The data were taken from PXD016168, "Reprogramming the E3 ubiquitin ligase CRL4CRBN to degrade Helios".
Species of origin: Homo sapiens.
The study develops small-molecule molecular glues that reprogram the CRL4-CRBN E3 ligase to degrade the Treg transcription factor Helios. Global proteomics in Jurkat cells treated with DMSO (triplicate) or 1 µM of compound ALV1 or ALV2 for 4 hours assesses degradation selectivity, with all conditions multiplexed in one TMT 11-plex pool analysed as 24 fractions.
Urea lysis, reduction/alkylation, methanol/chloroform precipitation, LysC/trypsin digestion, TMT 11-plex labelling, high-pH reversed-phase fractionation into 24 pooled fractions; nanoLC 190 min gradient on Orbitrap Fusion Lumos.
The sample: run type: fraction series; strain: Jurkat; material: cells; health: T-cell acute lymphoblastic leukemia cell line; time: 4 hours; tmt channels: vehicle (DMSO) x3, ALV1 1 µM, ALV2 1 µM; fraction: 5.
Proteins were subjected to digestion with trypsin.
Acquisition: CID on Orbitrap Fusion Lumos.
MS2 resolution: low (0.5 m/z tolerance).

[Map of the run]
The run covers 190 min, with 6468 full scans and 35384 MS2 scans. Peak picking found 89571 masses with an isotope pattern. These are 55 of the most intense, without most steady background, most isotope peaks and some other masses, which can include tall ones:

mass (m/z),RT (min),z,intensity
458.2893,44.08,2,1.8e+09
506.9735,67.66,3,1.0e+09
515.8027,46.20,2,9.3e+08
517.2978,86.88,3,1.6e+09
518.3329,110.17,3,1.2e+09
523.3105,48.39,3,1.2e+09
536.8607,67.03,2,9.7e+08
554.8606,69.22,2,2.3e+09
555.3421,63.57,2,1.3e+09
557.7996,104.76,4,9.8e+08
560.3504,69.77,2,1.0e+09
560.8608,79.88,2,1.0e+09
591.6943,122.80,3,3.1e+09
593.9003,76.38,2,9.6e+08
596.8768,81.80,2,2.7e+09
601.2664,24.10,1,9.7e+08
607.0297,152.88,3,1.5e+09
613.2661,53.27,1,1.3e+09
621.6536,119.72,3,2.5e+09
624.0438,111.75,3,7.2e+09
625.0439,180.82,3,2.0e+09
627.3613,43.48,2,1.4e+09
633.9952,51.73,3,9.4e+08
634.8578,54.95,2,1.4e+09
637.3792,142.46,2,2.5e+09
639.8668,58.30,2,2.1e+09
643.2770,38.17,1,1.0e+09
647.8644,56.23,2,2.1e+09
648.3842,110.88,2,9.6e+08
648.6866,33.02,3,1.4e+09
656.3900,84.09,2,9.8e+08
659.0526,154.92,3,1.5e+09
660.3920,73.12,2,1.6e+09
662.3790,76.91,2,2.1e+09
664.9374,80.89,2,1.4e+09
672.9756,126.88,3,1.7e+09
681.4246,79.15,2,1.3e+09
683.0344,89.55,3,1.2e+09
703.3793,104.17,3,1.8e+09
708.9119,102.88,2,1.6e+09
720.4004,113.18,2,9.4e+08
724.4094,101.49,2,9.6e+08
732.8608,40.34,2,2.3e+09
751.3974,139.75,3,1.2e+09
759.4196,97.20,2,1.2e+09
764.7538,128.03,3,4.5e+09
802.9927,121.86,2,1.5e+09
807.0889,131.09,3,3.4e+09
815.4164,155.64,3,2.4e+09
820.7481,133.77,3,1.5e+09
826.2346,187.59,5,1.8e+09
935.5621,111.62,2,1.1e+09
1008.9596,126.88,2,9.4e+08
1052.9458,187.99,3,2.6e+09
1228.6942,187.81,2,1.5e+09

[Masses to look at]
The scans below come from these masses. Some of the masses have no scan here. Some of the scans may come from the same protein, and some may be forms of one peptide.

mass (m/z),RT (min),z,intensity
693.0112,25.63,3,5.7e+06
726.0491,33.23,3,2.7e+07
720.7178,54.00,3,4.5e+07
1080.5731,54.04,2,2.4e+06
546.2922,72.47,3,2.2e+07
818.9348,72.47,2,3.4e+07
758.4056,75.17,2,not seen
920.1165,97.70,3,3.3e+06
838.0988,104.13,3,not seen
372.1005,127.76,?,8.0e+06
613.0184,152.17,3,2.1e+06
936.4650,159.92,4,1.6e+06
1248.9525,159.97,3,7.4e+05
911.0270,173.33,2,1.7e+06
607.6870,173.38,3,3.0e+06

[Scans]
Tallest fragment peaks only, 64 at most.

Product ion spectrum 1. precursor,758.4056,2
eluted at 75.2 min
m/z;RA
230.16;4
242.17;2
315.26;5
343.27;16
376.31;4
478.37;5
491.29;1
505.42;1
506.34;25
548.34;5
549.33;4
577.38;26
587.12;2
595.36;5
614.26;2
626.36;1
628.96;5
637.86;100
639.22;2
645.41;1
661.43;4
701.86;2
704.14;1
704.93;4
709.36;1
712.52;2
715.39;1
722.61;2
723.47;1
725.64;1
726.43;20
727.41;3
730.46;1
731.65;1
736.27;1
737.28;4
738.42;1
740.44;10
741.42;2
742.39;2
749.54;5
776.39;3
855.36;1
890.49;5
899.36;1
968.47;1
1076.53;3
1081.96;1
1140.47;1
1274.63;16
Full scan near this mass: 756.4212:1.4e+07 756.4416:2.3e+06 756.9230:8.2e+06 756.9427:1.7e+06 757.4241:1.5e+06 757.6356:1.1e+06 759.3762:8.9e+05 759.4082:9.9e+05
Annotated peaks:
m/z 376.31: y1 +K(tmt)
m/z 491.29: y2 +D
m/z 548.34: y3 +G
m/z 661.43: y4 +L
m/z 776.39: y5 +D
m/z 890.49: y6 +N
m/z 1076.53: y7 +W
m/z 1274.63: y9 +PT
m/z 637.86: y9^2
m/z 626.36: b5
m/z 740.44: b6 +N
m/z 968.47: b8 +DL
m/z 628.96: y9-H2O^2
m/z 749.54: precursor-H2O^2
m/z 741.42: b6+i
Top candidate: LQPTWNDLGDK(tmt)
ID confidence: confident
Could also be: -
Source protein: Thioredoxin domain-containing protein 5 (TXNDC5, Q8NBS9)

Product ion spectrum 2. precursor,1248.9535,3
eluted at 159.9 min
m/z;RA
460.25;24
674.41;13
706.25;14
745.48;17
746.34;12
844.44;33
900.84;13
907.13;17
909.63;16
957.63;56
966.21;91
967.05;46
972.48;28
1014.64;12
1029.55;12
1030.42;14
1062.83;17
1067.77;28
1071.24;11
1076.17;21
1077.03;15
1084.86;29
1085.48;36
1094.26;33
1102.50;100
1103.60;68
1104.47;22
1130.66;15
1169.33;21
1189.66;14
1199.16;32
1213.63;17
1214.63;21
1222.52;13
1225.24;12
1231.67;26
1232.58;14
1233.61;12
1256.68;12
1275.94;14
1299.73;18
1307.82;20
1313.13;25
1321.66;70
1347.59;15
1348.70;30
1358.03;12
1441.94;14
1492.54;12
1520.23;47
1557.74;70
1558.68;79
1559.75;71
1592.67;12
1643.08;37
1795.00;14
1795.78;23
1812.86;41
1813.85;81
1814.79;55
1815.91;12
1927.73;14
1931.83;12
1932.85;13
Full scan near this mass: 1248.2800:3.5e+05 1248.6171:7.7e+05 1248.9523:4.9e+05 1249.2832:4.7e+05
Annotated peaks:
m/z 706.25: y7
m/z 1102.50: y10 +PWL
m/z 1233.61: y11 +M
m/z 1347.59: y12 +N
m/z 1557.74: y14 +PI
m/z 1812.86: y17 +PGT
m/z 907.13: y17^2
m/z 1076.17: y20^2 +HSN
m/z 1256.68: y23^2 +PYT
m/z 1358.03: y25^2 +TT
m/z 460.25: b2 +(tmt)-DD
m/z 844.44: b6
m/z 972.48: b7 +Q
m/z 1029.55: b8 +G
m/z 1130.66: b9 +T
m/z 1231.67: b10 +T
m/z 1592.67: b13 +PYT
m/z 966.21: b16^2 +HSN
m/z 1014.64: b17^2 +P
m/z 1348.70: y25-H2O^2
m/z 1213.63: b10-H2O
m/z 1214.63: b10-NH3
m/z 1189.66: b21-H2O^2
m/z 674.41: b4 or y12^2
m/z 745.48: b5 or y21-H2O^3
m/z 1103.60: y10+i
m/z 1232.58: b10+i
m/z 1558.68: y14+i
Top candidate: (tmt)-DDLTAVQGTTPYTHSNPGTPINMPWLGSTQTGR picked at isotope +2
ID confidence: tentative
Could also be: (tmt)-DDLTAVQGTTPYTHSN(deam)PGTPINMPWLGSTQTGR picked at isotope +1 - tentative
The extra dalton could be deamidation or an isotope peak.
Source protein: DmX-like protein 1 (DMXL1, Q9Y485)

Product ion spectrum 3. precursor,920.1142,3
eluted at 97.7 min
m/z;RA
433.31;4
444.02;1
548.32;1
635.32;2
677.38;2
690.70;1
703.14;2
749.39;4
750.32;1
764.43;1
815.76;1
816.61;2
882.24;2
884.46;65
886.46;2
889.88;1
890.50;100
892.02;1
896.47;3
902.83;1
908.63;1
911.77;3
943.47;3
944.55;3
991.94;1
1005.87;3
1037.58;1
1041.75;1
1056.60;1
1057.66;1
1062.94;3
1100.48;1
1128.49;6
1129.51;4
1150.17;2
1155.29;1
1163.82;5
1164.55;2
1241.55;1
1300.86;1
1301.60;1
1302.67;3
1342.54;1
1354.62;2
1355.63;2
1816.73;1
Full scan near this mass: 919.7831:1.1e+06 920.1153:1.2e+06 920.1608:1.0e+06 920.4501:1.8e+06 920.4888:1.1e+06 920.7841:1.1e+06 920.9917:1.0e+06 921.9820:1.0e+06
Annotated peaks:
m/z 433.31: y2 +GK(tmt)
m/z 548.32: y3 +D
m/z 635.32: y4 +S
m/z 749.39: y5 +N
m/z 886.46: y6 +H
m/z 943.47: y7 +G
m/z 1056.60: y8 +L
m/z 703.14: y11^2 +YGQ
m/z 677.38: b4
m/z 764.43: b5 +S
m/z 1128.49: b8 +FGC(cam)
m/z 1354.62: b10 +PE
m/z 1005.87: b16^2
m/z 1062.94: b17^2 +N
m/z 1163.82: b19^2 +SD
m/z 750.32: y5+i
m/z 1129.51: b8+i
Top candidate: (tmt)-GNLYSFGC(cam)PEYGQLGHNSDGK(tmt)
ID confidence: fairly confident
Could also be: -
Source protein: Protein RCC2 (RCC2, Q9P258)

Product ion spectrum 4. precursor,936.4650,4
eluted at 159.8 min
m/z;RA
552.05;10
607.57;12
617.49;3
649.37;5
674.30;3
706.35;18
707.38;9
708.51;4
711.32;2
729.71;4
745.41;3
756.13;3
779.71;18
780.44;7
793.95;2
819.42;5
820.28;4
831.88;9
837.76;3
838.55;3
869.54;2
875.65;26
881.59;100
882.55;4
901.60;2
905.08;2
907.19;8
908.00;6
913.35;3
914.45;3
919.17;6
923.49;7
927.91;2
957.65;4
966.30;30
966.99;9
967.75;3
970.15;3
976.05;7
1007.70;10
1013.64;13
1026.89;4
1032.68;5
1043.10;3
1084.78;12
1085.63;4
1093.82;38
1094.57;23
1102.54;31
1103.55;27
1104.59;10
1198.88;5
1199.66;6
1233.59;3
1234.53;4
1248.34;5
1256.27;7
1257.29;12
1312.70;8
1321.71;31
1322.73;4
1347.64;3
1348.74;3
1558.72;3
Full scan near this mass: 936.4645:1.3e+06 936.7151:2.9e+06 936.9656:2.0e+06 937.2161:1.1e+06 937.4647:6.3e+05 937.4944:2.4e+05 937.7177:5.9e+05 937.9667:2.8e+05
Annotated peaks:
m/z 649.37: y6
m/z 706.35: y7 +G
m/z 819.42: y8 +L
m/z 1102.54: y10 +PW
m/z 552.05: y10^2
m/z 1233.59: y11 +M
m/z 617.49: y11^2
m/z 1347.64: y12 +N
m/z 779.71: y14^2 +PI
m/z 907.19: y17^2 +PGT
m/z 1007.70: y19^2 +SN
m/z 745.41: b5
m/z 966.30: b16^2
m/z 1043.10: b18^2 +PG
m/z 1093.82: b19^2 +T
m/z 707.38: y7+i
m/z 1103.55: y10+i
m/z 1348.74: y12+i
Top candidate: (tmt)-DDLTAVQGTTPYTHSNPGTPINMPWLGSTQTGR
ID confidence: fairly confident
Could also be: -
Source protein: DmX-like protein 1 (DMXL1, Q9Y485)

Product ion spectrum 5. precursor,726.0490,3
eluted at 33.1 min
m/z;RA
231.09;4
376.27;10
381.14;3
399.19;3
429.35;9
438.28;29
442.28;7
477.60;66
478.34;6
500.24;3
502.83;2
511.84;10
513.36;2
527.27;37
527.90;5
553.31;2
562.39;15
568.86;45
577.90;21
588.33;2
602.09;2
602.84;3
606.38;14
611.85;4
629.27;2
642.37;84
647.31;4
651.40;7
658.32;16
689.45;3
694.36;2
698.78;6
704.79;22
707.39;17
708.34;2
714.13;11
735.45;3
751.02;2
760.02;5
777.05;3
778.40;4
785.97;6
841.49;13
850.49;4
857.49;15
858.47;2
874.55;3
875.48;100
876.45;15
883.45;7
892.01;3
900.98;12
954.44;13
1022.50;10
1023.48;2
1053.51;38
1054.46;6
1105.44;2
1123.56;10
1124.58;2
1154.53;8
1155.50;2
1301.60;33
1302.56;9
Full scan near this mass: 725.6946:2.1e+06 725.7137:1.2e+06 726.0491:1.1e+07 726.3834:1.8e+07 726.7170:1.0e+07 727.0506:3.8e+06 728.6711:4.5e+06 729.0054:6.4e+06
Annotated peaks:
m/z 376.27: y1 +K(tmt)
m/z 606.38: y3 +ET
m/z 707.39: y4 +T
m/z 778.40: y5 +A
m/z 875.48: y6 +P
m/z 438.28: y6^2
m/z 1022.50: y7 +M(ox)
m/z 511.84: y7^2
m/z 1123.56: y8 +T
m/z 562.39: y8^2
m/z 611.85: y9^2 +V
m/z 647.31: y10^2 +A
m/z 760.02: y12^2 +PQ
m/z 658.32: b4
m/z 883.45: b6 +PQ
m/z 954.44: b7 +A
m/z 1053.51: b8 +V
m/z 527.27: b8^2
m/z 1154.53: b9 +T
m/z 577.90: b9^2
m/z 1301.60: b10 +M(ox)
m/z 651.40: b10^2
m/z 735.45: b12^2 +PA
m/z 785.97: b13^2 +T
m/z 850.49: b14^2 +E
m/z 689.45: y4-H2O
m/z 857.49: y6-H2O
m/z 553.31: y8-H2O^2
m/z 602.84: y9-H2O^2
m/z 568.86: b9-H2O^2
m/z 642.37: b10-H2O^2
m/z 777.05: b13-H2O^2
m/z 841.49: b14-H2O^2
m/z 892.01: b15-H2O^2
m/z 900.98: b15^2 or y15-H2O^2
m/z 708.34: y4+i
m/z 876.45: y6+i
m/z 1023.48: y7+i
m/z 1054.46: b8+i
m/z 1124.58: y8+i
m/z 1155.50: b9+i
m/z 1302.56: b10+i
Top candidate: (tmt)-QNADPQAVTM(ox)PATETK(tmt)
ID confidence: confident
Could also be: -
Source protein: Melanoma-associated antigen D2 (MAGED2, Q9UNF1)

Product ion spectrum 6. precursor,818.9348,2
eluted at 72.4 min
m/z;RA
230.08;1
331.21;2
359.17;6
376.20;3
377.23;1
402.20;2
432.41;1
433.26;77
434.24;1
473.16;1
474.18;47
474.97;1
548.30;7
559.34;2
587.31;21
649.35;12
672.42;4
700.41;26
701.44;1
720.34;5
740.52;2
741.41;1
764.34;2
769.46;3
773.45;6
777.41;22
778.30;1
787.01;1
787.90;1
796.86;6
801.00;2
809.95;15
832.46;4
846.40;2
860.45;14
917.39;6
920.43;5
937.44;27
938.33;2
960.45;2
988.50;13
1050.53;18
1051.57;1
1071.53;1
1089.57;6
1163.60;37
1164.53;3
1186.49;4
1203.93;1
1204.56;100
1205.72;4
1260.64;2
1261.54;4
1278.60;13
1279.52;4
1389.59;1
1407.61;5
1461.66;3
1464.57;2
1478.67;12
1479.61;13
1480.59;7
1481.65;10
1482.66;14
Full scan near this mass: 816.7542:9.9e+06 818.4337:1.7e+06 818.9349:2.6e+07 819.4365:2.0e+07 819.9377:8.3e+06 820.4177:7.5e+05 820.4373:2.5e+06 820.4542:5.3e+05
Annotated peaks:
m/z 376.20: y1 +K(tmt)
m/z 433.26: y2 +G
m/z 548.30: y3 +D
m/z 649.35: y4 +T
m/z 720.34: y5 +A
m/z 777.41: y6 +G
m/z 937.44: y7 +C(cam)
m/z 1050.53: y8 +L
m/z 1163.60: y9 +L
m/z 1278.60: y10 +D
m/z 359.17: b1 +(tmt)-E
m/z 474.18: b2 +D
m/z 587.31: b3 +L
m/z 700.41: b4 +L
m/z 860.45: b5 +C(cam)
m/z 917.39: b6 +G
m/z 988.50: b7 +A
m/z 1089.57: b8 +T
m/z 1204.56: b9 +D
m/z 1261.54: b10 +G
m/z 920.43: y7-NH3
m/z 1260.64: y10-H2O
m/z 1071.53: b8-H2O
m/z 1186.49: b9-H2O
m/z 331.21: a1
m/z 559.34: a3
m/z 672.42: a4
m/z 832.46: a5
m/z 960.45: a7
m/z 809.95: precursor-H2O^2
m/z 434.24: y2+i
m/z 701.44: b4+i
m/z 778.30: y6+i
m/z 938.33: y7+i
m/z 1051.57: y8+i
m/z 1164.53: y9+i
m/z 1205.72: b9+i
m/z 1279.52: y10+i
Top candidate: (tmt)-EDLLC(cam)GATDGK(tmt)
ID confidence: confident
Could also be: -
Source protein: Cation-independent mannose-6-phosphate receptor (IGF2R, P11717)

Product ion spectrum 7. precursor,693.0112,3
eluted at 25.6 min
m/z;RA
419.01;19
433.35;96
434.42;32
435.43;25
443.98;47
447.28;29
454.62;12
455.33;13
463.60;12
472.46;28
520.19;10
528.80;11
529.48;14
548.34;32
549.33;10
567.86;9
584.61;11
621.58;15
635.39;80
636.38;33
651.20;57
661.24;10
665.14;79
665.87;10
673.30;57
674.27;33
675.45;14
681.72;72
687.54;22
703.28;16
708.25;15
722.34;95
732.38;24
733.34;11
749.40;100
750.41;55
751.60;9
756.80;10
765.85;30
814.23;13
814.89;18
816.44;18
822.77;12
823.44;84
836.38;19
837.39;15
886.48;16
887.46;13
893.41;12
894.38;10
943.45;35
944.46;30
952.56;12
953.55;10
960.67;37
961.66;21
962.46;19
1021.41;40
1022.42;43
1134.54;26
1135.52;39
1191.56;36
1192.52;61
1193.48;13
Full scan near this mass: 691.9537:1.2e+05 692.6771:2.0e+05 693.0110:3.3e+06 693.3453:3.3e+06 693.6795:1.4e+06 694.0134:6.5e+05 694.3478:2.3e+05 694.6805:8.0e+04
Compared with scan 3, this peptide measures about 681.31 Da lighter. Shared peaks include scan 3's y2, y3, y4, y5, y6 and y7. Shifted by that mass, divided by the ion's charge: that scan's b8 to 447.28 (b2 here), b10 to 673.30 (b4 here), b16^2 to 665.14 (b10^2 here), b19^2 to 822.77 (b13^2 here).
Annotated peaks:
m/z 433.35: y2 +GK(tmt)
m/z 548.34: y3 +D
m/z 635.39: y4 +S
m/z 749.40: y5 +N
m/z 886.48: y6 +H
m/z 943.45: y7 +G
m/z 472.46: y7^2
m/z 528.80: y8^2 +L
m/z 621.58: y10^2 +GQ
m/z 447.28: b2 +(tmt)-GC(cam)
m/z 673.30: b4 +PE
m/z 836.38: b5 +Y
m/z 893.41: b6 +G
m/z 1021.41: b7 +Q
m/z 1134.54: b8 +L
m/z 567.86: b8^2
m/z 1191.56: b9 +G
m/z 665.14: b10^2 +H
m/z 765.85: b12^2 +NS
m/z 822.77: b13^2 +D
m/z 732.38: y5-NH3
m/z 434.42: y2+i
m/z 549.33: y3+i
m/z 636.38: y4+i
m/z 733.34: y5-NH3+i
m/z 750.41: y5+i
Top candidate: (tmt)-GC(cam)PEYGQLGHNSDGK(tmt)
ID confidence: confident
Could also be: -
Source protein: Protein RCC2 (RCC2, Q9P258)

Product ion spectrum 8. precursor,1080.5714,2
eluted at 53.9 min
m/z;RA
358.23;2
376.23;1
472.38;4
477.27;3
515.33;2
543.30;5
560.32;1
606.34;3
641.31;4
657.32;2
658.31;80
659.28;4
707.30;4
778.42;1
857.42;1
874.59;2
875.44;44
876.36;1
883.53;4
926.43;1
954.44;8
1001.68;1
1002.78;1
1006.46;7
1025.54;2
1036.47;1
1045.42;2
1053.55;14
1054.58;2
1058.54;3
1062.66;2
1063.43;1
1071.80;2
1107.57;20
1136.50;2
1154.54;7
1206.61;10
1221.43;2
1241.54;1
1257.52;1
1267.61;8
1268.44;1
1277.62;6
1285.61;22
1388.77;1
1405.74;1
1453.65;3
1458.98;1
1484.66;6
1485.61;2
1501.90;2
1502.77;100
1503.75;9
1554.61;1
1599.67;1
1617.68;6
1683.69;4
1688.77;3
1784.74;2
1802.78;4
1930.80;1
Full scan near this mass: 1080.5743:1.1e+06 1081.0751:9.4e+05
Compared with scan 5, the neutral mass is about 16.00 Da lighter. The peaks in common include scan 5's b7, b8, b9, y1, y3, y4, y5 and y6. Shifted by that mass: that scan's b10 to 1285.61, y7 to 1006.46, y8 to 1107.57.
Annotated peaks:
m/z 376.23: y1 +K(tmt)
m/z 477.27: y2 +T
m/z 606.34: y3 +E
m/z 707.30: y4 +T
m/z 778.42: y5 +A
m/z 875.44: y6 +P
m/z 1006.46: y7 +M
m/z 1107.57: y8 +T
m/z 1206.61: y9 +V
m/z 1277.62: y10 +A
m/z 1502.77: y12 +PQ
m/z 1617.68: y13 +D
m/z 1688.77: y14 +A
m/z 1802.78: y15 +N
m/z 472.38: b2 +(tmt)-QN
m/z 543.30: b3 +A
m/z 658.31: b4 +D
m/z 883.53: b6 +PQ
m/z 954.44: b7 +A
m/z 1053.55: b8 +V
m/z 1154.54: b9 +T
m/z 1285.61: b10 +M
m/z 1453.65: b12 +PA
m/z 1683.69: b14 +TE
m/z 1484.66: y12-H2O
m/z 641.31: b4-NH3
m/z 1136.50: b9-H2O
m/z 1267.61: b10-H2O
m/z 659.28: b4+i
m/z 876.36: y6+i
m/z 1054.58: b8+i
m/z 1268.44: b10-H2O+i
m/z 1485.61: y12-H2O+i
m/z 1503.75: y12+i
Top candidate: (tmt)-QNADPQAVTMPATETK(tmt)
ID confidence: confident
Could also be: -
Source protein: Melanoma-associated antigen D2 (MAGED2, Q9UNF1)

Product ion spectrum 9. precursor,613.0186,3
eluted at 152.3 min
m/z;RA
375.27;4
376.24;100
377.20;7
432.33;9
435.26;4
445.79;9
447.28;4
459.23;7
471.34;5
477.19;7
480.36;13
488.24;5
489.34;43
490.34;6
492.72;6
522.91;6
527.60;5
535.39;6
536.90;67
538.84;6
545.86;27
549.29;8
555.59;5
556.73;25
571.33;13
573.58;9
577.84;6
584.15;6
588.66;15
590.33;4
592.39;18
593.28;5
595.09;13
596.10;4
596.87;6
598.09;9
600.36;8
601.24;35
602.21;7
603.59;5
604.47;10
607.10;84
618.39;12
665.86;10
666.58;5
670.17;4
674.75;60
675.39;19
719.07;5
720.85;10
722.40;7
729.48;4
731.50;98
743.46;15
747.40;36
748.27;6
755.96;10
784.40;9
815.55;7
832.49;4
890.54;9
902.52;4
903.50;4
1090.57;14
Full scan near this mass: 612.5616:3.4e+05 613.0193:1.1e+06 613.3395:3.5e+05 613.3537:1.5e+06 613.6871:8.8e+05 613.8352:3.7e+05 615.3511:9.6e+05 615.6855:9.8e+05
Annotated peaks:
m/z 376.24: y1 +K(tmt)
m/z 489.34: y2 +L
m/z 618.39: y3 +E
m/z 747.40: y4 +E
m/z 604.47: y8^2
m/z 432.33: b2 +(tmt)-TT
m/z 743.46: b5 +PTL
m/z 890.54: b6 +M(ox)
m/z 445.79: b6^2
m/z 1090.57: b8 +SL
m/z 545.86: b8^2
m/z 674.75: b10^2 +EE
m/z 731.50: b11^2 +L
m/z 471.34: y2-H2O
m/z 600.36: y3-H2O
m/z 729.48: y4-H2O
m/z 480.36: b7-H2O^2
m/z 536.90: b8-H2O^2
m/z 601.24: b9-H2O^2
m/z 665.86: b10-H2O^2
m/z 722.40: b11-H2O^2
m/z 607.10: precursor-H2O^3
m/z 377.20: y1+i
m/z 490.34: y2+i
m/z 748.27: y4+i
Top candidate: (tmt)-TTPTLM(ox)SLEELK(tmt)
ID confidence: confident
Could also be: -
Source protein: Ubiquitin-associated and SH3 domain-containing protein A (UBASH3A, P57075)

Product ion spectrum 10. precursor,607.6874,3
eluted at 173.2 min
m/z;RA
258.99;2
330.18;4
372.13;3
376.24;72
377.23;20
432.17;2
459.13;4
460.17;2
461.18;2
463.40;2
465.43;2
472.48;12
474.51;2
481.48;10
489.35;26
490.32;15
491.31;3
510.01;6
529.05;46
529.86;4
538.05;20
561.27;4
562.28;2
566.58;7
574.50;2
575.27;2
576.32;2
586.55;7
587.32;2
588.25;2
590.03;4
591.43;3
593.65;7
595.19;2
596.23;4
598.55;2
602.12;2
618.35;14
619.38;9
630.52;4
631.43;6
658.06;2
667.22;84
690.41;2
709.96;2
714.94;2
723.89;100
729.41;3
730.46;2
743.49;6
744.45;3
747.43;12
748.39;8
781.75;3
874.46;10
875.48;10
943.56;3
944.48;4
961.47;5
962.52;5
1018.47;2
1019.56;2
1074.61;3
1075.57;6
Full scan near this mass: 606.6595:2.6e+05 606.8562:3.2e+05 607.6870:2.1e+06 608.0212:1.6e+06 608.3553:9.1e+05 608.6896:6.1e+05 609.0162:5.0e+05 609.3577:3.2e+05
Relative to scan 9, the neutral mass is about 15.99 Da lighter. The peaks in common include that scan's b2, b5, y1, y2, y3 and y4. Moved by the same mass, divided by the ion's charge: scan 9's b6 to 874.46, b8 to 1074.61, b8^2 to 538.05, b10^2 to 667.22, b11^2 to 723.89.
Annotated peaks:
m/z 376.24: y1 +K(tmt)
m/z 489.35: y2 +L
m/z 618.35: y3 +E
m/z 747.43: y4 +E
m/z 596.23: y8^2
m/z 432.17: b2 +(tmt)-TT
m/z 743.49: b5 +PTL
m/z 874.46: b6 +M
m/z 961.47: b7 +S
m/z 481.48: b7^2
m/z 1074.61: b8 +L
m/z 538.05: b8^2
m/z 667.22: b10^2 +EE
m/z 723.89: b11^2 +L
m/z 729.41: y4-H2O
m/z 472.48: b7-H2O^2
m/z 529.05: b8-H2O^2
m/z 377.23: y1+i
m/z 744.45: b5+i
Top candidate: (tmt)-TTPTLMSLEELK(tmt)
ID confidence: confident
Could also be: -
Source protein: Ubiquitin-associated and SH3 domain-containing protein A (UBASH3A, P57075)

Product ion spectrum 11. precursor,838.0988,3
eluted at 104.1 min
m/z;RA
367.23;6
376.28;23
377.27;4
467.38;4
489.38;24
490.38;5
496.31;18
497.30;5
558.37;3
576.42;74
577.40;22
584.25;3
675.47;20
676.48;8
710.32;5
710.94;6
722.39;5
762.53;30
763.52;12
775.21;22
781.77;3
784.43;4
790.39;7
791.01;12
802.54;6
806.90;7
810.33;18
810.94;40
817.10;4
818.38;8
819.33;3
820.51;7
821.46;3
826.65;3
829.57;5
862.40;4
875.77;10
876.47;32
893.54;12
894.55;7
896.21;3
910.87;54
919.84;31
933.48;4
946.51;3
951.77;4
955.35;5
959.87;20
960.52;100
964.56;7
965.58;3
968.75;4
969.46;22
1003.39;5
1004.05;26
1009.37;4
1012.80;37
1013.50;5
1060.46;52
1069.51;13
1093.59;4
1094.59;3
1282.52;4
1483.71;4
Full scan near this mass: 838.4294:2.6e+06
Annotated peaks:
m/z 376.28: y1 +K(tmt)
m/z 489.38: y2 +L
m/z 576.42: y3 +S
m/z 675.47: y4 +V
m/z 762.53: y5 +S
m/z 893.54: y6 +M
m/z 964.56: y7 +A
m/z 1093.59: y8 +E
m/z 790.39: y12^2
m/z 896.21: y14^2 +NP
m/z 960.52: y15^2 +E
m/z 367.23: b1 +(tmt)-H
m/z 496.31: b2 +E
m/z 722.39: b4 +PE
m/z 933.48: b6 +NP
m/z 467.38: b6^2
m/z 710.32: b10^2
m/z 775.21: b11^2 +E
m/z 810.33: b12^2 +A
m/z 875.77: b13^2 +M
m/z 919.84: b14^2 +S
m/z 1012.80: b16^2 +VS
m/z 1069.51: b17^2 +L
m/z 558.37: y3-H2O
m/z 946.51: y7-H2O
m/z 818.38: b5-H2O
m/z 1013.50: b7-NH3
m/z 910.87: b14-NH3^2 or b14-H2O^2
m/z 1060.46: b17-NH3^2 or b17-H2O^2
m/z 377.27: y1+i
m/z 490.38: y2+i
m/z 497.30: b2+i
m/z 577.40: y3+i
m/z 676.48: y4+i
m/z 763.52: y5+i
m/z 894.55: y6+i
m/z 965.58: y7+i
m/z 1094.59: y8+i
Top candidate: (tmt)-HEPENPPPYEEAMSVSLK(tmt)
ID confidence: confident
Could also be: -
Source protein: Reticulon-4 (RTN4, Q9NQC3)

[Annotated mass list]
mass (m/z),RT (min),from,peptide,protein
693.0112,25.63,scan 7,(tmt)-GC(cam)PEYGQLGHNSDGK(tmt),RCC2
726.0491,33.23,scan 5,(tmt)-QNADPQAVTM(ox)PATETK(tmt),MAGED2
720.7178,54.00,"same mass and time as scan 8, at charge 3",(tmt)-QNADPQAVTMPATETK(tmt),MAGED2
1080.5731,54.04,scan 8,(tmt)-QNADPQAVTMPATETK(tmt),MAGED2
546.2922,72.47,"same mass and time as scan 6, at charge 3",(tmt)-EDLLC(cam)GATDGK(tmt),IGF2R
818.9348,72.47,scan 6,(tmt)-EDLLC(cam)GATDGK(tmt),IGF2R
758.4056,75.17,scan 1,LQPTWNDLGDK(tmt),TXNDC5
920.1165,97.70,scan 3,(tmt)-GNLYSFGC(cam)PEYGQLGHNSDGK(tmt),RCC2
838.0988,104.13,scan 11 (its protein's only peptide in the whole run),(tmt)-HEPENPPPYEEAMSVSLK(tmt),RTN4 (rests on one peptide)
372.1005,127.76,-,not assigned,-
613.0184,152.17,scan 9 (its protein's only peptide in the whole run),(tmt)-TTPTLM(ox)SLEELK(tmt),UBASH3A (rests on one peptide)
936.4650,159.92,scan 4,(tmt)-DDLTAVQGTTPYTHSNPGTPINMPWLGSTQTGR,DMXL1
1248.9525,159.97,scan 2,(tmt)-DDLTAVQGTTPYTHSNPGTPINMPWLGSTQTGR picked at isotope +2 (uncertain),DMXL1
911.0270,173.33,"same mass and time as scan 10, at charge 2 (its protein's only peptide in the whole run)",(tmt)-TTPTLMSLEELK(tmt),UBASH3A (rests on one peptide)
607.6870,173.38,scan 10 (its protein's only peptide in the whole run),(tmt)-TTPTLMSLEELK(tmt),UBASH3A (rests on one peptide)

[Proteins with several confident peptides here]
- Scans 3 and 7: 2 peptides of Protein RCC2 (RCC2, Q9P258). These scans cover residues 273-293 of its 522 residues.